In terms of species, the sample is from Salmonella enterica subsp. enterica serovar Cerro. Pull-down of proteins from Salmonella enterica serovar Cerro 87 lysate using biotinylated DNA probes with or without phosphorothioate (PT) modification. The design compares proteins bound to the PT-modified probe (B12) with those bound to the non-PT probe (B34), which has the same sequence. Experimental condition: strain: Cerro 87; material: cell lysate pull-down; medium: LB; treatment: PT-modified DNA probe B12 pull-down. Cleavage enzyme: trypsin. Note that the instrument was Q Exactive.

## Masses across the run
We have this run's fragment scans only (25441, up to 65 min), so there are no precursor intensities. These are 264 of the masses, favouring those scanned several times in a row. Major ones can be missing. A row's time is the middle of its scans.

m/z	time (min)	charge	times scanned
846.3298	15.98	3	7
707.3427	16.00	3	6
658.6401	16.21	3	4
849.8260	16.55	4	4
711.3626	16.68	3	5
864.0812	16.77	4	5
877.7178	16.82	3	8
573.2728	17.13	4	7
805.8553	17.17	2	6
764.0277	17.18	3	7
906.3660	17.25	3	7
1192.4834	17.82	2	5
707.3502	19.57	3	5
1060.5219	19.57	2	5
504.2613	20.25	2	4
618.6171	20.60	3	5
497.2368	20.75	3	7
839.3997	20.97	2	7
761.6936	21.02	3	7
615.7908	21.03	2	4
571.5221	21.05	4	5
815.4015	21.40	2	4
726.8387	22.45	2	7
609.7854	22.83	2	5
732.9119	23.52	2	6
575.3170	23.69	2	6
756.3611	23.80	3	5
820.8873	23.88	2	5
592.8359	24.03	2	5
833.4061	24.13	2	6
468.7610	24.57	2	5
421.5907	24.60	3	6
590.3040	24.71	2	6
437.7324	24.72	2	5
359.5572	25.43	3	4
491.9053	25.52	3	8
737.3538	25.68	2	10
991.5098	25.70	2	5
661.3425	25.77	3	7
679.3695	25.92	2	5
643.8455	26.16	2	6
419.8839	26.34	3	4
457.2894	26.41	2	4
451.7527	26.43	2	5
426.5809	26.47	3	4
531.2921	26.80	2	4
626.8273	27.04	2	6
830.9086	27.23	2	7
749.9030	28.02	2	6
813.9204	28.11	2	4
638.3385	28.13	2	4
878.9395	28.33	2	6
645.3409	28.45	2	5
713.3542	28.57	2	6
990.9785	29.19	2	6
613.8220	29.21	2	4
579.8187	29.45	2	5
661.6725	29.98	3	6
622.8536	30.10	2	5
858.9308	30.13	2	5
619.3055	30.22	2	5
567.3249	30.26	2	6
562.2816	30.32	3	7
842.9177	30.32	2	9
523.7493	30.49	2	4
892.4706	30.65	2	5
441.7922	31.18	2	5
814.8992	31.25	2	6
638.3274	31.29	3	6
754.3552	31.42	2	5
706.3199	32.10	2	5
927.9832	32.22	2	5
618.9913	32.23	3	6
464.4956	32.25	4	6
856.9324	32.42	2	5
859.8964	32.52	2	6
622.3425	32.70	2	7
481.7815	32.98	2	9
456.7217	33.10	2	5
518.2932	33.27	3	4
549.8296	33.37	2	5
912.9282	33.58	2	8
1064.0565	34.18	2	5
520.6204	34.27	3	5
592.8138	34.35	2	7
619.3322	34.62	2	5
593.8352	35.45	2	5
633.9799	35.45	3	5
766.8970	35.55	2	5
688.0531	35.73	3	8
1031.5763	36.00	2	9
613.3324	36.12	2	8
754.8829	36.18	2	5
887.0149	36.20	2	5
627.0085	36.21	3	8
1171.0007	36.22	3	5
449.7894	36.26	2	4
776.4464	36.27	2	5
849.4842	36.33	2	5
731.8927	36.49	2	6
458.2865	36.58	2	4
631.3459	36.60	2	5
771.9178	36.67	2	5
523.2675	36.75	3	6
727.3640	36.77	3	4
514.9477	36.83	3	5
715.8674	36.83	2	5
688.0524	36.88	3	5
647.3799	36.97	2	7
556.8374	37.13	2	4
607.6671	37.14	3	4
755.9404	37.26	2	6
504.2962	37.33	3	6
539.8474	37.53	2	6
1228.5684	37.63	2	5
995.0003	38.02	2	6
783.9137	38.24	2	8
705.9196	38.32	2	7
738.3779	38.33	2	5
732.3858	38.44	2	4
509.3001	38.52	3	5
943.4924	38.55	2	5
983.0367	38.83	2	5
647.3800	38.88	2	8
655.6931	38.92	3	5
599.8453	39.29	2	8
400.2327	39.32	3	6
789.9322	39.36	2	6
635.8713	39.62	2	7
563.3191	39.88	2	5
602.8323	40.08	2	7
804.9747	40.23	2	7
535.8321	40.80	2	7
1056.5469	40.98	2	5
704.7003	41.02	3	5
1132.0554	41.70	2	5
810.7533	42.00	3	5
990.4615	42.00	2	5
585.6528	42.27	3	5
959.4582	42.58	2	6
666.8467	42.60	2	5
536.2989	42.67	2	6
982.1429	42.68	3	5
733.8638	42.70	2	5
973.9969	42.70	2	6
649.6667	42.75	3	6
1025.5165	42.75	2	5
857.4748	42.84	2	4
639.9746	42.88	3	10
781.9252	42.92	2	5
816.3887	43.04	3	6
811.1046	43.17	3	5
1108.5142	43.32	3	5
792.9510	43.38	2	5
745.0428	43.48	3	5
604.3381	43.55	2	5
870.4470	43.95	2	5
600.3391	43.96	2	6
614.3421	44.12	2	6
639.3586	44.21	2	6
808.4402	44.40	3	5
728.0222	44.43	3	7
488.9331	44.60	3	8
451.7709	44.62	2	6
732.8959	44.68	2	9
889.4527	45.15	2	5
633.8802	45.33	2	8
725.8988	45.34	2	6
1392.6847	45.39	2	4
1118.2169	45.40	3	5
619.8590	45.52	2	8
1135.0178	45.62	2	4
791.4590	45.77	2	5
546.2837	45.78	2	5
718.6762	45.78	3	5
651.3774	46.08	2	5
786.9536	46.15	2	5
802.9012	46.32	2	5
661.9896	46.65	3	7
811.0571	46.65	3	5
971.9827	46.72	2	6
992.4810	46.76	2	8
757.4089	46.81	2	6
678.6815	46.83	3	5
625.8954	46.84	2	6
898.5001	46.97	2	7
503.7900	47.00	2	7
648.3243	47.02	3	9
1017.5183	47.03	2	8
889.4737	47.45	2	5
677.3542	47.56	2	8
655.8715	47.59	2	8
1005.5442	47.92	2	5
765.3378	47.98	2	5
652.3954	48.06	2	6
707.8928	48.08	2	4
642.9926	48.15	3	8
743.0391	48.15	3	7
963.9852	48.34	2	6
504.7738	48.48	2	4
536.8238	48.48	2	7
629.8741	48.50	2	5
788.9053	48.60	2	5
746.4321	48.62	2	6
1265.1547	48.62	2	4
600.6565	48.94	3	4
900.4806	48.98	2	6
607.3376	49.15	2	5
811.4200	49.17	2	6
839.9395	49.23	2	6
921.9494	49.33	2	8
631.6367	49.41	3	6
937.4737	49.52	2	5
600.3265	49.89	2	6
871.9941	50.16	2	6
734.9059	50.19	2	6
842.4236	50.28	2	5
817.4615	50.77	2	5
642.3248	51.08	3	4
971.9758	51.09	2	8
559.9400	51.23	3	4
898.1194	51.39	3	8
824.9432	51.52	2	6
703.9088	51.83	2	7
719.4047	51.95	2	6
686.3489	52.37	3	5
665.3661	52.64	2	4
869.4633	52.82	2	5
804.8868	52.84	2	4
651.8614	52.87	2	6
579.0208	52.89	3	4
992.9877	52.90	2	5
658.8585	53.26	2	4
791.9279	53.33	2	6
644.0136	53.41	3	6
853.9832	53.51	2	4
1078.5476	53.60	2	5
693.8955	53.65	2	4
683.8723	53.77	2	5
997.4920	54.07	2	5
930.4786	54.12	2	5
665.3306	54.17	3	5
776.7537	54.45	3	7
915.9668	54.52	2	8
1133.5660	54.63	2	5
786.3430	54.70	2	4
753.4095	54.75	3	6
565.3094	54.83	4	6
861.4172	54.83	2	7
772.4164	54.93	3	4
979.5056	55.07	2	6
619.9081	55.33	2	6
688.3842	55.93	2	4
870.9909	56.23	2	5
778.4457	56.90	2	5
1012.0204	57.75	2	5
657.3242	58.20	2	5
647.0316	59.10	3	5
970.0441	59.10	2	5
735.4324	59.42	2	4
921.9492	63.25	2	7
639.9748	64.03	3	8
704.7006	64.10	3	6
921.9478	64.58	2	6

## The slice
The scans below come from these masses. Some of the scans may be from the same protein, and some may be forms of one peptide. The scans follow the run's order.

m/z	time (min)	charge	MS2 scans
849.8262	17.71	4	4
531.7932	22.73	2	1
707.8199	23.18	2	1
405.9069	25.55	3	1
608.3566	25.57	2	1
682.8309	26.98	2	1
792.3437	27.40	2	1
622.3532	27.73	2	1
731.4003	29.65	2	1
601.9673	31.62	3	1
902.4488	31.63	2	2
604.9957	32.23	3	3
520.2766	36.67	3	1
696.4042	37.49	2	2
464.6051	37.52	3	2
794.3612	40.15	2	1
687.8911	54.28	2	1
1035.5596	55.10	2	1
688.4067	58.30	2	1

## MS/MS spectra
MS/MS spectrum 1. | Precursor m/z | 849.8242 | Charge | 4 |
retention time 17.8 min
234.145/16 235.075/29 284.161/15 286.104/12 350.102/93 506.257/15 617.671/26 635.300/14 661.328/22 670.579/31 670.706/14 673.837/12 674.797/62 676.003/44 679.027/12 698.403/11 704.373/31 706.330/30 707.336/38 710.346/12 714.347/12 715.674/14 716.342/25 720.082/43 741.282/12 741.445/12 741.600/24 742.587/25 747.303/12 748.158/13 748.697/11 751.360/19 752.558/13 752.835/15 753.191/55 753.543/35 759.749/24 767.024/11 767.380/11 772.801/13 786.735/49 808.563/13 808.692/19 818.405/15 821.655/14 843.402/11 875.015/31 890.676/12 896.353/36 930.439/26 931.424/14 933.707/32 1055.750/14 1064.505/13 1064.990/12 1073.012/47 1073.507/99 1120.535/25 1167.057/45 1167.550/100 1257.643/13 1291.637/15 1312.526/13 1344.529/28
Best candidate: SM(+15.99)DMTQPEGEHSSHEGM(+15.99)EGMDMSHAESANSK (tentative); alternatively SM(+15.99)DM(+15.99)TQPEGEHSSHEGMEGMDMSHAESANSK (doubtful); alternatively SM(+15.99)DMTQPEGEHSSHEGMEGM(+15.99)DMSHAESANSK (doubtful); alternatively SM(+15.99)DMTQPEGEHSSHEGMEGMDM(+15.99)SHAESANSK (doubtful)
Peak annotations (first sequence):
234.145 y2
506.257 y5
635.300 y6
706.330 y7
843.402 y8
747.303 y14(2+)
896.353 y25(3+)
235.075 b2
350.102 b3
286.104 b3-64

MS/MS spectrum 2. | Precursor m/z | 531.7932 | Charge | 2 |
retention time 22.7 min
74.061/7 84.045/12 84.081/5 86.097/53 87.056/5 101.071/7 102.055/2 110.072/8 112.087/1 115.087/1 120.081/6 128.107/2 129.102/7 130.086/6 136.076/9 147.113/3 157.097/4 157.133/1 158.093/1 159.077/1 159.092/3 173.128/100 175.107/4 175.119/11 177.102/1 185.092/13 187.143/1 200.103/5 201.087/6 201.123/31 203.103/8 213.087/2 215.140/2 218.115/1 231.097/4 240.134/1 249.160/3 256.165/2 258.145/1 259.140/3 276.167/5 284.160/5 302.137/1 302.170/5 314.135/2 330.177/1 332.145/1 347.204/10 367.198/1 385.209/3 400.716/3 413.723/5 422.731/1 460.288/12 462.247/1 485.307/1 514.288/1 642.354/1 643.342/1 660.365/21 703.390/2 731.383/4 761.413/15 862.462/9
Best candidate: SLTTEALATR (confident)
Peak annotations:
175.119 y1
276.167 y2
347.204 y3
460.288 y4
660.365 y6
761.413 y7
862.462 y8
201.123 b2
302.170 b3
158.093 y1-17
259.140 y2-17
330.177 y3-17
642.354 y6-18
643.342 y6-17
422.731 y8-18(2+)
284.160 b3-18
385.209 b4-18
173.128 a2
175.107 int TT-28
185.092 int TT-18
187.143 int LT-28
201.087 int EA
203.103 int TT
213.087 int TE-18
215.140 int LT
231.097 int TE
256.165 int ALA
302.137 int TEA
314.135 int TTE-18
332.145 int TTE
74.061 immonium T
84.045 immonium E-18
86.097 immonium L/I
102.055 immonium E
112.087 immonium R-17

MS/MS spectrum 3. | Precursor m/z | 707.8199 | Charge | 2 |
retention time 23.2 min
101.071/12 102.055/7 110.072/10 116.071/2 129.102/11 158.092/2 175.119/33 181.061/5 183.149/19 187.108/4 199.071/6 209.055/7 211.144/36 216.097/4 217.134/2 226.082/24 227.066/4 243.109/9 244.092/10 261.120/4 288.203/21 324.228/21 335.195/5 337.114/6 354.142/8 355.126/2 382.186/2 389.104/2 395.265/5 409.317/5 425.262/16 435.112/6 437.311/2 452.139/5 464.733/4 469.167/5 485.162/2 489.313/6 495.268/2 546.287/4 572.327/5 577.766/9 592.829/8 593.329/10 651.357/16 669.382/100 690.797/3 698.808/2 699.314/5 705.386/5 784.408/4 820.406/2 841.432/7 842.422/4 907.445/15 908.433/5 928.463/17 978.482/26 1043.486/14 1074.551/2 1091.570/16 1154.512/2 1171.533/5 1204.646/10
Best candidate: ENQDSGDPFHIR (confident)
Peak annotations:
175.119 y1
288.203 y2
425.262 y3
572.327 y4
669.382 y5
784.408 y6
841.432 y7
928.463 y8
464.733 y8(2+)
1043.486 y9
1171.533 y10
244.092 b2
158.092 y1-17
1154.512 y10-17
577.766 y10-17(2+)
226.082 b2-18
227.066 b2-17
354.142 b3-18
355.126 b3-17
469.167 b4-18
102.055 a1
216.097 a2
698.808 parent-18(2+)
699.314 parent-17(2+)
243.109 int NQ
382.186 int PFH
495.268 int PFHI
101.071 immonium Q
110.072 immonium H

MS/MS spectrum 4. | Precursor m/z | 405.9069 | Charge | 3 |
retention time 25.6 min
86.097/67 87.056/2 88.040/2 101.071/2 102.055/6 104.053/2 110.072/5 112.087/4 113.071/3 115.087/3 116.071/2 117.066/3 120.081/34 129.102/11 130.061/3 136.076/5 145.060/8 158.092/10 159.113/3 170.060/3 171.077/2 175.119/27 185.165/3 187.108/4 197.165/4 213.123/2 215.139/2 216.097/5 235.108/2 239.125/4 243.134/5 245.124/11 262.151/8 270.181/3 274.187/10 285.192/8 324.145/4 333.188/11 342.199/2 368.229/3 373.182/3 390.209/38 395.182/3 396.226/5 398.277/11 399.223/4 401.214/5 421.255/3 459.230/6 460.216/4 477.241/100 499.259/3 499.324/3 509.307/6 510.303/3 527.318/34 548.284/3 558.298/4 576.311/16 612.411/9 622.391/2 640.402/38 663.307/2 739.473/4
Best candidate: KGVLEIVSGASR (confident)
Peak annotations:
175.119 y1
262.151 y2
333.188 y3
390.209 y4
477.241 y5
239.125 y5(2+)
576.311 y6
285.192 b3
398.277 b4
527.318 b5
640.402 b6
739.473 b7
158.092 y1-17
245.124 y2-17
373.182 y4-17
459.230 y5-18
460.216 y5-17
558.298 y6-18
509.307 b5-18
622.391 b6-18
499.324 a5
612.411 a6
117.066 int SG-28
145.060 int SG
159.113 int VS-28
187.108 int VS
215.139 int LE-28
216.097 int SGA
243.134 int LE
270.181 int GVL
399.223 int GVLE
86.097 immonium L/I
102.055 immonium E
112.087 immonium R-17

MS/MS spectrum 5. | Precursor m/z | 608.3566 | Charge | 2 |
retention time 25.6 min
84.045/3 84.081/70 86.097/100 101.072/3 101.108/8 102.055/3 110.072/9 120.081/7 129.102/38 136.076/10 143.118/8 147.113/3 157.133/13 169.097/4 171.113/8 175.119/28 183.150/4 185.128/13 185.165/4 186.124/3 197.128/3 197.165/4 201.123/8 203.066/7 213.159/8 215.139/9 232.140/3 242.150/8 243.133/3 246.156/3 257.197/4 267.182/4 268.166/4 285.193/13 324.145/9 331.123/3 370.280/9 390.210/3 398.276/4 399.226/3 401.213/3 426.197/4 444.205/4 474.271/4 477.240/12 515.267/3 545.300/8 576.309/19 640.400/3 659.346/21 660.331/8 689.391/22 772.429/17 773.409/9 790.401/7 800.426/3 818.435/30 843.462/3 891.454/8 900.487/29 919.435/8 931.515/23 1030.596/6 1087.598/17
The same neutral mass as scan 4, in a different charge state and at about the same time. Shared peaks include that scan's b3, b4, b6, y1, y4, y5 and y6.
Best candidate: KGVLEIVSGASR (confident)
Peak annotations:
175.119 y1
390.210 y4
477.240 y5
576.309 y6
689.391 y7
818.435 y8
931.515 y9
1030.596 y10
1087.598 y11
186.124 b2
285.193 b3
398.276 b4
640.400 b6
800.426 y8-18
401.213 y8-17(2+)
169.097 b2-17
267.182 b3-18
268.166 b3-17
101.108 a1
257.197 a3
370.280 a4
185.165 int VL-28
213.159 int VL
215.139 int LE-28
243.133 int LE
399.226 int GVLE
84.045 immonium E-18
84.081 immonium K-17
86.097 immonium L/I
102.055 immonium E

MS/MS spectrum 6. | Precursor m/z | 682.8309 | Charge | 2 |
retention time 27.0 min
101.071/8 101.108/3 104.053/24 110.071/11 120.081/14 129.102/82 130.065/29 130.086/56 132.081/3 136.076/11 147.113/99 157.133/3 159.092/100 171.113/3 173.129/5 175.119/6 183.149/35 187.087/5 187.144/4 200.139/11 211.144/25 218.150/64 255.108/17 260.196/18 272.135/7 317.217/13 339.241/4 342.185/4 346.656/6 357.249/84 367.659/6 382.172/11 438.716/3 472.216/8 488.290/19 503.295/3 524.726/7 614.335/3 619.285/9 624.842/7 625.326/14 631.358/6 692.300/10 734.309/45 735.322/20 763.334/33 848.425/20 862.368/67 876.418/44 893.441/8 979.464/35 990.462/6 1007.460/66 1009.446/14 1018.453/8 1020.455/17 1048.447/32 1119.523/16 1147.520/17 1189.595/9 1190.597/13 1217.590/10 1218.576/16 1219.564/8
Best candidate: DRAEFDQWVAK (confident)
Peak annotations:
147.113 y1
218.150 y2
317.217 y3
503.295 y4
631.358 y5
893.441 y7
625.326 y10(2+)
272.135 b2
472.216 b4
619.285 b5
734.309 b6
367.659 b6(2+)
862.368 b7
1048.447 b8
524.726 b8(2+)
1147.520 b9
129.102 y1-18
130.086 y1-17
200.139 y2-18
614.335 y5-17
876.418 y7-17
438.716 y7-17(2+)
255.108 b2-17
1020.455 a8
1119.523 a9
171.113 int VA
101.071 immonium Q
101.108 immonium K
120.081 immonium F
159.092 immonium W
Likely co-fragmented peptide: DREYQAIMPLK (2+), giving y2 260.196, y3 357.249, y4 488.290, b5 692.300, b6 763.334, b8 1007.460, b10 1217.590

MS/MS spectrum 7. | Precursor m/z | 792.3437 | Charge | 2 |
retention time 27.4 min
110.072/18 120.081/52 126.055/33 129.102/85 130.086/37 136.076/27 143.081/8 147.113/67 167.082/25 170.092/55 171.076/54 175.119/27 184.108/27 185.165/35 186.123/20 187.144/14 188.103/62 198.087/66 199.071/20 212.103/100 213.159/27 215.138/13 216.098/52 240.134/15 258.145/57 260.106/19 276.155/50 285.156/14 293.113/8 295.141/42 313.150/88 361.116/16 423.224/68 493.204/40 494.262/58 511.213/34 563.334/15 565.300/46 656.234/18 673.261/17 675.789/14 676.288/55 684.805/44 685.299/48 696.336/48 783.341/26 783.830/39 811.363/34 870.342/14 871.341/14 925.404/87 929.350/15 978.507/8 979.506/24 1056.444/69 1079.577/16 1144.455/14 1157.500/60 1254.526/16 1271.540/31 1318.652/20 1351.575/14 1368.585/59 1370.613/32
Best candidate: QSPNTMNDMAAFEK (confident)
Peak annotations:
147.113 y1
276.155 y2
423.224 y3
494.262 y4
565.300 y5
696.336 y6
811.363 y7
925.404 y8
1056.444 y9
1157.500 y10
1271.540 y11
1368.585 y12
684.805 y12(2+)
216.098 b2
313.150 b3
129.102 y1-18
130.086 y1-17
258.145 y2-18
1254.526 y11-17
1351.575 y12-17
675.789 y12-18(2+)
676.288 y12-17(2+)
198.087 b2-18
199.071 b2-17
295.141 b3-18
511.213 b5-17
870.342 b8-18
188.103 a2
285.156 a3
783.341 parent-18(2+)
783.830 parent-17(2+)
143.081 int AA
184.108 int PN-28
212.103 int PN
361.116 int MND
673.261 int PNTMND
120.081 immonium F
871.341 b8-18 iso1

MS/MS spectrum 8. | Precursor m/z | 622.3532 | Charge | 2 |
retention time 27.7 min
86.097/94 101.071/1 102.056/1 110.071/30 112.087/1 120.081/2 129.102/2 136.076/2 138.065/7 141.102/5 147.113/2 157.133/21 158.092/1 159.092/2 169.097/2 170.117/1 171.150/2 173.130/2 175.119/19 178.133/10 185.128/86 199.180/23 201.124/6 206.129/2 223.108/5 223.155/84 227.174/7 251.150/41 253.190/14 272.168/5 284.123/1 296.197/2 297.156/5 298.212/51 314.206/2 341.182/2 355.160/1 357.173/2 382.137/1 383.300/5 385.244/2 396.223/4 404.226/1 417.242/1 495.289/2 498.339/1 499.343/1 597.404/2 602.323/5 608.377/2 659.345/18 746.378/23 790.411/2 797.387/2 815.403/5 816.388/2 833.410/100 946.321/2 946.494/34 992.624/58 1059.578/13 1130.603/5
Best candidate: IALISSGGQLER (confident)
Peak annotations:
175.119 y1
417.242 y3
602.323 y5
659.345 y6
746.378 y7
833.410 y8
946.494 y9
1059.578 y10
185.128 b2
298.212 b3
158.092 y1-17
815.403 y8-18
816.388 y8-17
157.133 a2
173.130 int IS-28
199.180 int LI-28
201.124 int IS
227.174 int LI
296.197 int LIS-18
314.206 int LIS
385.244 int ALIS
86.097 immonium L/I
101.071 immonium Q
102.056 immonium E
112.087 immonium R-17

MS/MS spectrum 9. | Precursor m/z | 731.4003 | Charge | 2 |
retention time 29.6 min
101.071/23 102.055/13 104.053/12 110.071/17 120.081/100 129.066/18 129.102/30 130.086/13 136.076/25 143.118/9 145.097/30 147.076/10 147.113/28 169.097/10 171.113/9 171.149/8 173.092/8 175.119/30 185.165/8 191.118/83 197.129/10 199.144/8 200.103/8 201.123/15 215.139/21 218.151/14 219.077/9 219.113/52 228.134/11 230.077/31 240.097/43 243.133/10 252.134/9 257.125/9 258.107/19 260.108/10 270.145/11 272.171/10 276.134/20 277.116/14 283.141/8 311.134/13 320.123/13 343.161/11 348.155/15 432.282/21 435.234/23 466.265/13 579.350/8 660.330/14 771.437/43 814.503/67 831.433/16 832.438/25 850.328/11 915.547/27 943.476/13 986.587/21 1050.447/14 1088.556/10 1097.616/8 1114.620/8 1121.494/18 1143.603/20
Best candidate: AFEQATPATITLAK (confident)
Peak annotations:
147.113 y1
218.151 y2
432.282 y4
814.503 y8
915.547 y9
986.587 y10
219.113 b2
348.155 b3
129.102 y1-18
130.086 y1-17
201.123 y2-17
1097.616 y11-17
191.118 a2
252.134 int ATP-18
270.145 int ATP
101.071 immonium Q
102.055 immonium E
120.081 immonium F

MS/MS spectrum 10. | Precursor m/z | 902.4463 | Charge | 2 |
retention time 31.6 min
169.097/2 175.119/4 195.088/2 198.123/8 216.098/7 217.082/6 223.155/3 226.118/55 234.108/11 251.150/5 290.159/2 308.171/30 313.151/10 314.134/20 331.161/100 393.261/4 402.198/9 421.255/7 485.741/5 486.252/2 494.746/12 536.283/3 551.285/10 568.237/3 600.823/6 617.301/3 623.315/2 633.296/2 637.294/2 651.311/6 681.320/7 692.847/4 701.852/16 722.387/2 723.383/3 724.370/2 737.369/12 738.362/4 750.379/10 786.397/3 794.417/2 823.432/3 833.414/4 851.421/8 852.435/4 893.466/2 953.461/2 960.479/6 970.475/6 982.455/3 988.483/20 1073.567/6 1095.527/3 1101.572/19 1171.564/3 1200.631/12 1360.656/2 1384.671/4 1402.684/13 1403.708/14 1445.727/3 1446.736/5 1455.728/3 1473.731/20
Best candidate: IGHLDDVTHIVSDAPQS (confident)
Peak annotations:
234.108 y2
331.161 y3
402.198 y4
953.461 y9
308.171 b3
421.255 b4
536.283 b5
651.311 b6
750.379 b7
851.421 b8
988.483 b9
494.746 b9(2+)
1101.572 b10
551.285 b10(2+)
1200.631 b11
600.823 b11(2+)
1402.684 b13
701.852 b13(2+)
1473.731 b14
737.369 b14(2+)
216.098 y2-18
217.082 y2-17
313.151 y3-18
314.134 y3-17
290.159 b3-18
633.296 b6-18
833.414 b8-18
970.475 b9-18
485.741 b9-18(2+)
692.847 b13-18(2+)
1455.728 b14-18
393.261 a4
623.315 a6
722.387 a7
823.432 a8
1073.567 a10
169.097 int AP
195.088 int GH
198.123 int PQ-28
223.155 int HL-28
226.118 int PQ
251.150 int HL

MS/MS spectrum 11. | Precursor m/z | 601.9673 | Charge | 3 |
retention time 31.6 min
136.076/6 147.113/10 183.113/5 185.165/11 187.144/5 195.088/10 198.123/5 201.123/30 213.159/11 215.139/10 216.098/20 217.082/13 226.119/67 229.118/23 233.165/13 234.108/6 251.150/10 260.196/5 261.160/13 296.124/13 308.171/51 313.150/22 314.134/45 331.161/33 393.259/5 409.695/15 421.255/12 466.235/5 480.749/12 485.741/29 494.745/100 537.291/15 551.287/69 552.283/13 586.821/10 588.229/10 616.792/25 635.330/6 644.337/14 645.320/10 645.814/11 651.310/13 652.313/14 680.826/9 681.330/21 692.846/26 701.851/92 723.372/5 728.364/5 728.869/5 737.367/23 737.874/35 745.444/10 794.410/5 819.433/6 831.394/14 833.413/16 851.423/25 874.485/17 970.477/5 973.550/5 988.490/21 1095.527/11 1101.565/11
Same neutral mass as scan 10, at another charge and at about the same time. The peaks in common include that scan's b9, b9(2+), b10, b10(2+), b13(2+), b14(2+), y2 and y3.
Best candidate: IGHLDDVTHIVSDAPQS (confident)
Peak annotations:
234.108 y2
331.161 y3
308.171 b3
421.255 b4
651.310 b6
851.423 b8
988.490 b9
494.745 b9(2+)
1101.565 b10
551.287 b10(2+)
644.337 b12(2+)
701.851 b13(2+)
737.367 b14(2+)
216.098 y2-18
217.082 y2-17
313.150 y3-18
314.134 y3-17
833.413 b8-18
970.477 b9-18
485.741 b9-18(2+)
635.330 b12-18(2+)
692.846 b13-18(2+)
728.364 b14-18(2+)
393.259 a4
183.113 int VT-18
185.165 int IV-28
195.088 int GH
198.123 int PQ-28
201.123 int VT
213.159 int IV
226.119 int PQ
229.118 int LD
251.150 int HL
728.869 b14-18(2+) iso1
737.874 b14(2+) iso1

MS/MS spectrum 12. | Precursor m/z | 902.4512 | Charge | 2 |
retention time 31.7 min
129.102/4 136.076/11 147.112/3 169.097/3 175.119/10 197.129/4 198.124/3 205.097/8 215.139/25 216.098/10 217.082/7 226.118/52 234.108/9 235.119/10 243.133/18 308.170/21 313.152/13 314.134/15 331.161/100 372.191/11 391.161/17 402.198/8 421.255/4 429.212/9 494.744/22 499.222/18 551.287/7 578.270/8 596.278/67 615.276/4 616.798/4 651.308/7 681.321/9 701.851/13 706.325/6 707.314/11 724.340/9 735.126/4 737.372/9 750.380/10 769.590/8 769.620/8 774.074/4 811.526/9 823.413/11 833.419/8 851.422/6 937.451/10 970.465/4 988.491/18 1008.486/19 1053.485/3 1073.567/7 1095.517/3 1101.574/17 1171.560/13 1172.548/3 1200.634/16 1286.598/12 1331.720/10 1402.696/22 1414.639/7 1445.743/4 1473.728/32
The same neutral mass as scan 11, at another charge and at about the same time. Recurring here: that scan's b9, b9(2+), b10, b10(2+), b13(2+), b14(2+), y2 and y3.
Best candidate: IGHLDDVTHIVSDAPQS (confident)
Peak annotations:
234.108 y2
331.161 y3
402.198 y4
308.170 b3
421.255 b4
651.308 b6
750.380 b7
851.422 b8
988.491 b9
494.744 b9(2+)
1101.574 b10
551.287 b10(2+)
1200.634 b11
1402.696 b13
701.851 b13(2+)
1473.728 b14
737.372 b14(2+)
216.098 y2-18
217.082 y2-17
313.152 y3-18
314.134 y3-17
833.419 b8-18
970.465 b9-18
1073.567 a10
1445.743 a14
169.097 int AP
198.124 int PQ-28
226.118 int PQ

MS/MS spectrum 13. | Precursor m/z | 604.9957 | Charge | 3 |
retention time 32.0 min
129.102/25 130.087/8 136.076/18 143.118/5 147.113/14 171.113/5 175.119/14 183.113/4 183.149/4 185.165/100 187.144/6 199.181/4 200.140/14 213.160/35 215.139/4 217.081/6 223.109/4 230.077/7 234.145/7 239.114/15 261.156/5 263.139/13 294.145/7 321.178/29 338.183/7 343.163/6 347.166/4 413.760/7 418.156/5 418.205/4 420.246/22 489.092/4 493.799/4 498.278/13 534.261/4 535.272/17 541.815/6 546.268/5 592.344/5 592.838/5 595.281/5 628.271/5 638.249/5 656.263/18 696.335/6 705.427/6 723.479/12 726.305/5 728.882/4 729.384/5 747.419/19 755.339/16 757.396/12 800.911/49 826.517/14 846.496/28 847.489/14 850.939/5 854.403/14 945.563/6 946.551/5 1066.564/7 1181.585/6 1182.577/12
Best candidate: no confident match

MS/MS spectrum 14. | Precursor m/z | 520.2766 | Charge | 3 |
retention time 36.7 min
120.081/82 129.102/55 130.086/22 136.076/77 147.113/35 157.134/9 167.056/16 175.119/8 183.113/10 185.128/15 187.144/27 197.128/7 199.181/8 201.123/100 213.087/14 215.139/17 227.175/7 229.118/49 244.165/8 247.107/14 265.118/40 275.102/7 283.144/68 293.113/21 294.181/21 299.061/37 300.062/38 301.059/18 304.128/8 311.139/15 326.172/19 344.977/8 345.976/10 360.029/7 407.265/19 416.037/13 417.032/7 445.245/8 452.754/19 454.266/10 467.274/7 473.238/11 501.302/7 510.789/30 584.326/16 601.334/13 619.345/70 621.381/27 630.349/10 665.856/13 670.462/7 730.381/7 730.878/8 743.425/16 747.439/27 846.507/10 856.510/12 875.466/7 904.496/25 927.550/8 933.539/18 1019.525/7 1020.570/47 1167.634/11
Best candidate: VEYFSSVKPDLFK (confident)
Peak annotations:
147.113 y1
294.181 y2
407.265 y3
619.345 y5
747.439 y6
846.507 y7
933.539 y8
467.274 y8(2+)
1020.570 y9
510.789 y9(2+)
1167.634 y10
584.326 y10(2+)
665.856 y11(2+)
730.381 y12(2+)
229.118 b2
129.102 y1-18
130.086 y1-17
601.334 y5-18
1019.525 b9-18
201.123 a2
213.087 int PD
265.118 int EY-28
275.102 int EY-18
283.144 int YF-28
293.113 int EY
311.139 int YF
326.172 int PDL
454.266 int KPDL
473.238 int PDLF
120.081 immonium F
136.076 immonium Y
730.878 y12(2+) iso1

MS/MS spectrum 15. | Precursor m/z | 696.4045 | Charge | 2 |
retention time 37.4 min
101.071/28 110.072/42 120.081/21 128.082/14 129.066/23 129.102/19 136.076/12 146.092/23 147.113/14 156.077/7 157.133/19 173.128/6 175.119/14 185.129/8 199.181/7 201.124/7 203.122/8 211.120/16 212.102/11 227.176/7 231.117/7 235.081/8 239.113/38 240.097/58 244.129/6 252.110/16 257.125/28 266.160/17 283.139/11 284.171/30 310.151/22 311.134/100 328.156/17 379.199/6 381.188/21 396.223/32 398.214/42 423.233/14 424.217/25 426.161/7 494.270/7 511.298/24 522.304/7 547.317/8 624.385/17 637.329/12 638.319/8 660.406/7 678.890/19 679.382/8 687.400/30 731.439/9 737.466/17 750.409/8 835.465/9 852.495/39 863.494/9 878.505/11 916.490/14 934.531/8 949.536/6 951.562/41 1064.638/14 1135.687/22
Best candidate: QQAIVDLLINHK (confident)
Peak annotations:
147.113 y1
284.171 y2
398.214 y3
511.298 y4
624.385 y5
737.466 y6
852.495 y7
951.562 y8
1064.638 y9
1135.687 y10
257.125 b2
129.102 y1-18
266.160 y2-18
381.188 y3-17
494.270 y4-17
835.465 y7-17
934.531 y8-17
239.113 b2-18
240.097 b2-17
310.151 b3-18
311.134 b3-17
423.233 b4-18
424.217 b4-17
522.304 b5-18
637.329 b6-18
638.319 b6-17
750.409 b7-18
863.494 b8-18
101.071 a1
687.400 parent-18(2+)
157.133 int AI-28
185.129 int AI
199.181 int LL-28
227.176 int LL
252.110 int NH
110.072 immonium H

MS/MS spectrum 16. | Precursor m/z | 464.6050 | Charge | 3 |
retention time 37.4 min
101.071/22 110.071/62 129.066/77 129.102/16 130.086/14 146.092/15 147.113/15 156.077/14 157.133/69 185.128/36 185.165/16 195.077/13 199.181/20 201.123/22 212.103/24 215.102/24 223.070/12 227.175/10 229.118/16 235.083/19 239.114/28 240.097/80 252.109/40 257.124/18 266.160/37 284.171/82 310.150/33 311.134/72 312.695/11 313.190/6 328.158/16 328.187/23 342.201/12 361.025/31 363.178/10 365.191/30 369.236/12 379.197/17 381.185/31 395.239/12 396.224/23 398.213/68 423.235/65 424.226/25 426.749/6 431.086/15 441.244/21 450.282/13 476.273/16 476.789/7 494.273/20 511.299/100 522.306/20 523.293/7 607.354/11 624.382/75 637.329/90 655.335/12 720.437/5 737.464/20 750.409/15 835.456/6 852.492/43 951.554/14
The same neutral mass as scan 15, at another charge and at about the same time. Shared peaks include that scan's y1, y2, y3, y4, y5, y6, y7 and y8.
Best candidate: QQAIVDLLINHK (confident)
Peak annotations:
147.113 y1
284.171 y2
398.213 y3
511.299 y4
624.382 y5
312.695 y5(2+)
737.464 y6
369.236 y6(2+)
852.492 y7
426.749 y7(2+)
951.554 y8
257.124 b2
328.158 b3
441.244 b4
655.335 b6
129.102 y1-18
130.086 y1-17
266.160 y2-18
381.185 y3-17
494.273 y4-17
607.354 y5-17
720.437 y6-17
835.456 y7-17
239.114 b2-18
240.097 b2-17
310.150 b3-18
311.134 b3-17
423.235 b4-18
522.306 b5-18
523.293 b5-17
637.329 b6-18
750.409 b7-18
101.071 a1
157.133 int AI-28
185.128 int AI
199.181 int LL-28
201.123 int DL-28
215.102 int VD
227.175 int LL
229.118 int DL
252.109 int NH
328.187 int IVD
342.201 int DLL
365.191 int INH
110.071 immonium H

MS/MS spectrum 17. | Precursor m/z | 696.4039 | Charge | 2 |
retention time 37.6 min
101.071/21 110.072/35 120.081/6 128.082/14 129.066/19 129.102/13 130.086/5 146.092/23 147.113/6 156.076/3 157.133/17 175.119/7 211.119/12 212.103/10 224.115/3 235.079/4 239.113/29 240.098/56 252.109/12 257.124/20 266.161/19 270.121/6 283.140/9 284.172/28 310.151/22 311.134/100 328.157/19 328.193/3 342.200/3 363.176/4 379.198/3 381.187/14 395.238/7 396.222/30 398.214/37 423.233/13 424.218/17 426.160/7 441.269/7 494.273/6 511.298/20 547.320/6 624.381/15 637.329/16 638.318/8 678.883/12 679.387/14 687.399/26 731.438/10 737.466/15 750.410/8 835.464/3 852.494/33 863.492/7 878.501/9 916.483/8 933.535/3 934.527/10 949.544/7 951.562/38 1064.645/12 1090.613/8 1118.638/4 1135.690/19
Same neutral mass as scan 16, in a different charge state and at about the same time. The peaks in common include scan 16's y1, y2, y3, y4, y5, y6, y7 and y8.
Best candidate: QQAIVDLLINHK (confident)
Peak annotations:
147.113 y1
284.172 y2
398.214 y3
511.298 y4
624.381 y5
737.466 y6
852.494 y7
951.562 y8
1064.645 y9
1135.690 y10
257.124 b2
129.102 y1-18
130.086 y1-17
266.161 y2-18
381.187 y3-17
494.273 y4-17
835.464 y7-17
934.527 y8-17
239.113 b2-18
240.098 b2-17
310.151 b3-18
311.134 b3-17
423.233 b4-18
424.218 b4-17
637.329 b6-18
638.318 b6-17
750.410 b7-18
863.492 b8-18
101.071 a1
687.399 parent-18(2+)
224.115 int NH-28
252.109 int NH
342.200 int DLL
441.269 int IVDL
110.072 immonium H

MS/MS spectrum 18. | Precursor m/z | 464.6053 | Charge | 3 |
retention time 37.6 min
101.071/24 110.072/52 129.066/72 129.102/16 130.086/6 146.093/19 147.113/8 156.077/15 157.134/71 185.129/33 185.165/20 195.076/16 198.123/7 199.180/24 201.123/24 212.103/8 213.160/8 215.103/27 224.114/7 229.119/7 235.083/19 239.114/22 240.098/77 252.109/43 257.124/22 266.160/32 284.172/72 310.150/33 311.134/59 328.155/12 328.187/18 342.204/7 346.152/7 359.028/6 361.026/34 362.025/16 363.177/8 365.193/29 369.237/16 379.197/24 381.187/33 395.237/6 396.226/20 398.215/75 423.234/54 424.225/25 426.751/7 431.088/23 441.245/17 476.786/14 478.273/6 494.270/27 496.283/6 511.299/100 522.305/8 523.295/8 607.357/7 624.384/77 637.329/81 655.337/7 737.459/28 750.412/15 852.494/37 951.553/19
The same neutral mass as scan 15, at another charge and at about the same time. Recurring here: scan 15's y1, y2, y3, y4, y5, y6, y7 and y8.
Best candidate: QQAIVDLLINHK (confident)
Peak annotations:
147.113 y1
284.172 y2
398.215 y3
511.299 y4
624.384 y5
737.459 y6
369.237 y6(2+)
852.494 y7
426.751 y7(2+)
951.553 y8
257.124 b2
441.245 b4
655.337 b6
129.102 y1-18
130.086 y1-17
266.160 y2-18
381.187 y3-17
494.270 y4-17
607.357 y5-17
239.114 b2-18
240.098 b2-17
310.150 b3-18
311.134 b3-17
423.234 b4-18
522.305 b5-18
637.329 b6-18
750.412 b7-18
101.071 a1
157.134 int AI-28
185.129 int AI
185.165 int IV-28
201.123 int DL-28
213.160 int IV
215.103 int VD
224.114 int NH-28
229.119 int DL
252.109 int NH
328.187 int IVD
342.204 int DLL
365.193 int INH
110.072 immonium H

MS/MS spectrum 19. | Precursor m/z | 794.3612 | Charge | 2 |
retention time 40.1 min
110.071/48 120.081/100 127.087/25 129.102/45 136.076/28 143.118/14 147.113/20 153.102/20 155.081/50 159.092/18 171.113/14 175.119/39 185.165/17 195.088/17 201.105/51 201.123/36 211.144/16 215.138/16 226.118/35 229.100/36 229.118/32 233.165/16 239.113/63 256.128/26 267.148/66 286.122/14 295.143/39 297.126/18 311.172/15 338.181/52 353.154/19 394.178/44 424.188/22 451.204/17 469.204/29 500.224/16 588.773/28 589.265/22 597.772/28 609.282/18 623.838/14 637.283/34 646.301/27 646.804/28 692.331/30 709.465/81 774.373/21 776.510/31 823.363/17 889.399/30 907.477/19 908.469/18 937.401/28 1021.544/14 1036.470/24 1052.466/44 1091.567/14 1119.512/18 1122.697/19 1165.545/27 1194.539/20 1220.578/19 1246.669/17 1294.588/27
Best candidate: unidentified

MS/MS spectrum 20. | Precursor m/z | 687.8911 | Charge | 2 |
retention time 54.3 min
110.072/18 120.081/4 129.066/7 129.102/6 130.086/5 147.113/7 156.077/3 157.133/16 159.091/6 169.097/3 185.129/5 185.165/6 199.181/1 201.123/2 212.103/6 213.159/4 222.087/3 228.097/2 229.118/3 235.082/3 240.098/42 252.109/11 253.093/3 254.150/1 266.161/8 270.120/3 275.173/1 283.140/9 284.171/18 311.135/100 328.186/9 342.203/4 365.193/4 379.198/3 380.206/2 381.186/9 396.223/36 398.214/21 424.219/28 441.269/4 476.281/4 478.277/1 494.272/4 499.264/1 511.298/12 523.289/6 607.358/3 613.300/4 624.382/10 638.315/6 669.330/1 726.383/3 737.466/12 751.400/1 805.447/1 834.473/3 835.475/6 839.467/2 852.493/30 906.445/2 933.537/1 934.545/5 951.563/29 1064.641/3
Against scan 16, the neutral mass is about 17.03 Da lighter. Shared peaks include scan 16's y1, y2, y3, y4, y5, y6, y7 and y8. Shifted by that mass: scan 16's b2 to 240.098, b3 to 311.135, b4 to 424.219, b6 to 638.315.
Best candidate: (-17.03)-QQAIVDLLINHK (confident)
Peak annotations:
147.113 y1
284.171 y2
398.214 y3
511.298 y4
624.382 y5
737.466 y6
852.493 y7
951.563 y8
476.281 y8(2+)
1064.641 y9
240.098 b2
311.135 b3
424.219 b4
523.289 b5
638.315 b6
751.400 b7
129.102 y1-18
130.086 y1-17
266.161 y2-18
380.206 y3-18
381.186 y3-17
494.272 y4-17
607.358 y5-17
835.475 y7-17
222.087 b2-18
212.103 a2
283.140 a3
396.223 a4
157.133 int AI-28
185.129 int AI
185.165 int IV-28
201.123 int DL-28
213.159 int IV
229.118 int DL
252.109 int NH
328.186 int IVD
342.203 int DLL
365.193 int INH
441.269 int IVDL
478.277 int LINH
110.072 immonium H

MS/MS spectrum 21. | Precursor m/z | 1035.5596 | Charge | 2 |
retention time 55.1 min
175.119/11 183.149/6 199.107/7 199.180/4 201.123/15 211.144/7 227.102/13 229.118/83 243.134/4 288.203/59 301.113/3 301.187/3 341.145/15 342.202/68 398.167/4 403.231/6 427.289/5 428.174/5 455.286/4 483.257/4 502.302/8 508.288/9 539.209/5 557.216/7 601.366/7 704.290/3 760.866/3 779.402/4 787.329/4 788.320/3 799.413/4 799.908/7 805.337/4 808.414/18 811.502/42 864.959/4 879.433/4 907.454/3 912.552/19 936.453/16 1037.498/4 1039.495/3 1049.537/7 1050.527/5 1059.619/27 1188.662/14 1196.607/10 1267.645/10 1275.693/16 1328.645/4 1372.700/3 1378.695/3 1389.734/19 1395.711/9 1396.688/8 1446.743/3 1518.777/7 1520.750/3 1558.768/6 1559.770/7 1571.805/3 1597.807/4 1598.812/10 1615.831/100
Best candidate: VELLPENSEFTPIVVDLR (confident)
Peak annotations:
175.119 y1
288.203 y2
403.231 y3
502.302 y4
601.366 y5
811.502 y7
912.552 y8
1059.619 y9
1188.662 y10
1275.693 y11
1389.734 y12
1518.777 y13
1615.831 y14
808.414 y14(2+)
864.959 y15(2+)
229.118 b2
342.202 b3
455.286 b4
1372.700 y12-17
1597.807 y14-18
1598.812 y14-17
799.413 y14-18(2+)
799.908 y14-17(2+)
201.123 a2
427.289 a4
183.149 int LP-28
199.107 int TP
211.144 int LP
227.102 int PE
243.134 int EL
341.145 int PEN
428.174 int PENS
557.216 int PENSE
704.290 int PENSEF

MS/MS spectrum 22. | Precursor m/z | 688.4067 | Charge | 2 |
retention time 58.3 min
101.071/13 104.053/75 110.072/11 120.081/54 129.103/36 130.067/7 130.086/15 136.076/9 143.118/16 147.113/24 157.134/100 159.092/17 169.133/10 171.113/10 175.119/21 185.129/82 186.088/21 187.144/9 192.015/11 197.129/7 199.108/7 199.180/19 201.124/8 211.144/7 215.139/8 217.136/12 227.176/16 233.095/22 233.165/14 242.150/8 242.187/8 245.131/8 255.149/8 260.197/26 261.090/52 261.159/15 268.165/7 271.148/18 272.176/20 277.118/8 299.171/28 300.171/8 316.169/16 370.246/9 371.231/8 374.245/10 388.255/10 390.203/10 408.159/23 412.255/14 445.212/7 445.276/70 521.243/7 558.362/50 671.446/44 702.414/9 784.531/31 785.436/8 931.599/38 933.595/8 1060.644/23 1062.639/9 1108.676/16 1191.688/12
Best candidate: no reliable match

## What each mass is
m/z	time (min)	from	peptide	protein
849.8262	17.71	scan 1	SM(+15.99)DMTQPEGEHSSHEGM(+15.99)EGMDMSHAESANSK (site uncertain)	Ubiquinol oxidase subunit 2 (A0A2T9Q8H7)
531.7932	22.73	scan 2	SLTTEALATR	fucR
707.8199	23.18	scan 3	ENQDSGDPFHIR	fucR
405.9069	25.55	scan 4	KGVLEIVSGASR	lexA
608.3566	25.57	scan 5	KGVLEIVSGASR	lexA
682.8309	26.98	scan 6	DRAEFDQWVAK	Ubiquinol oxidase subunit 2 (A0A2T9Q8H7)
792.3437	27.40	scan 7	QSPNTMNDMAAFEK	Ubiquinol oxidase subunit 2 (A0A2T9Q8H7)
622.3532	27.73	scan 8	IALISSGGQLER	fucR
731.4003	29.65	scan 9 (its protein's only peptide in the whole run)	AFEQATPATITLAK	Oxidoreductase (A0A2T9Q9M7) (rests on one peptide)
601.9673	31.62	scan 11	IGHLDDVTHIVSDAPQS	fucR
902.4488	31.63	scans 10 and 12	IGHLDDVTHIVSDAPQS	fucR
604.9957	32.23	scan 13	not assigned	-
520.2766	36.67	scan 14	VEYFSSVKPDLFK	Ubiquinol oxidase subunit 2 (A0A2T9Q8H7)
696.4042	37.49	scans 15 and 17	QQAIVDLLINHK	fucR
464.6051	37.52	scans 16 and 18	QQAIVDLLINHK	fucR
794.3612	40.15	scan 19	not assigned	-
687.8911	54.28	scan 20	(-17.03)-QQAIVDLLINHK	fucR
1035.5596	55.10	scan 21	VELLPENSEFTPIVVDLR	lexA
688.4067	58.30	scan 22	not assigned	-

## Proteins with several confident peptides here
- Scans 1, 6, 7 and 14: 4 peptides of Ubiquinol oxidase subunit 2 (A6E75_06650, A0A2T9Q8H7). These scans cover residues 227-237, 240-253, 263-275 and 287-317 of its 318 residues.
- Scans 2, 3, 8, 10, 11, 12, 15, 16, 17, 18 and 20: 5 peptides of L-fucose operon activator (fucR, A0A2T9QBQ5). These scans cover residues 6-27, 61-72, 136-147 and 220-236 of its 236 residues.
- Scans 4, 5 and 21: 2 peptides of LexA repressor (lexA, P0A273). These scans cover residues 53-64 and 165-182 of its 202 residues.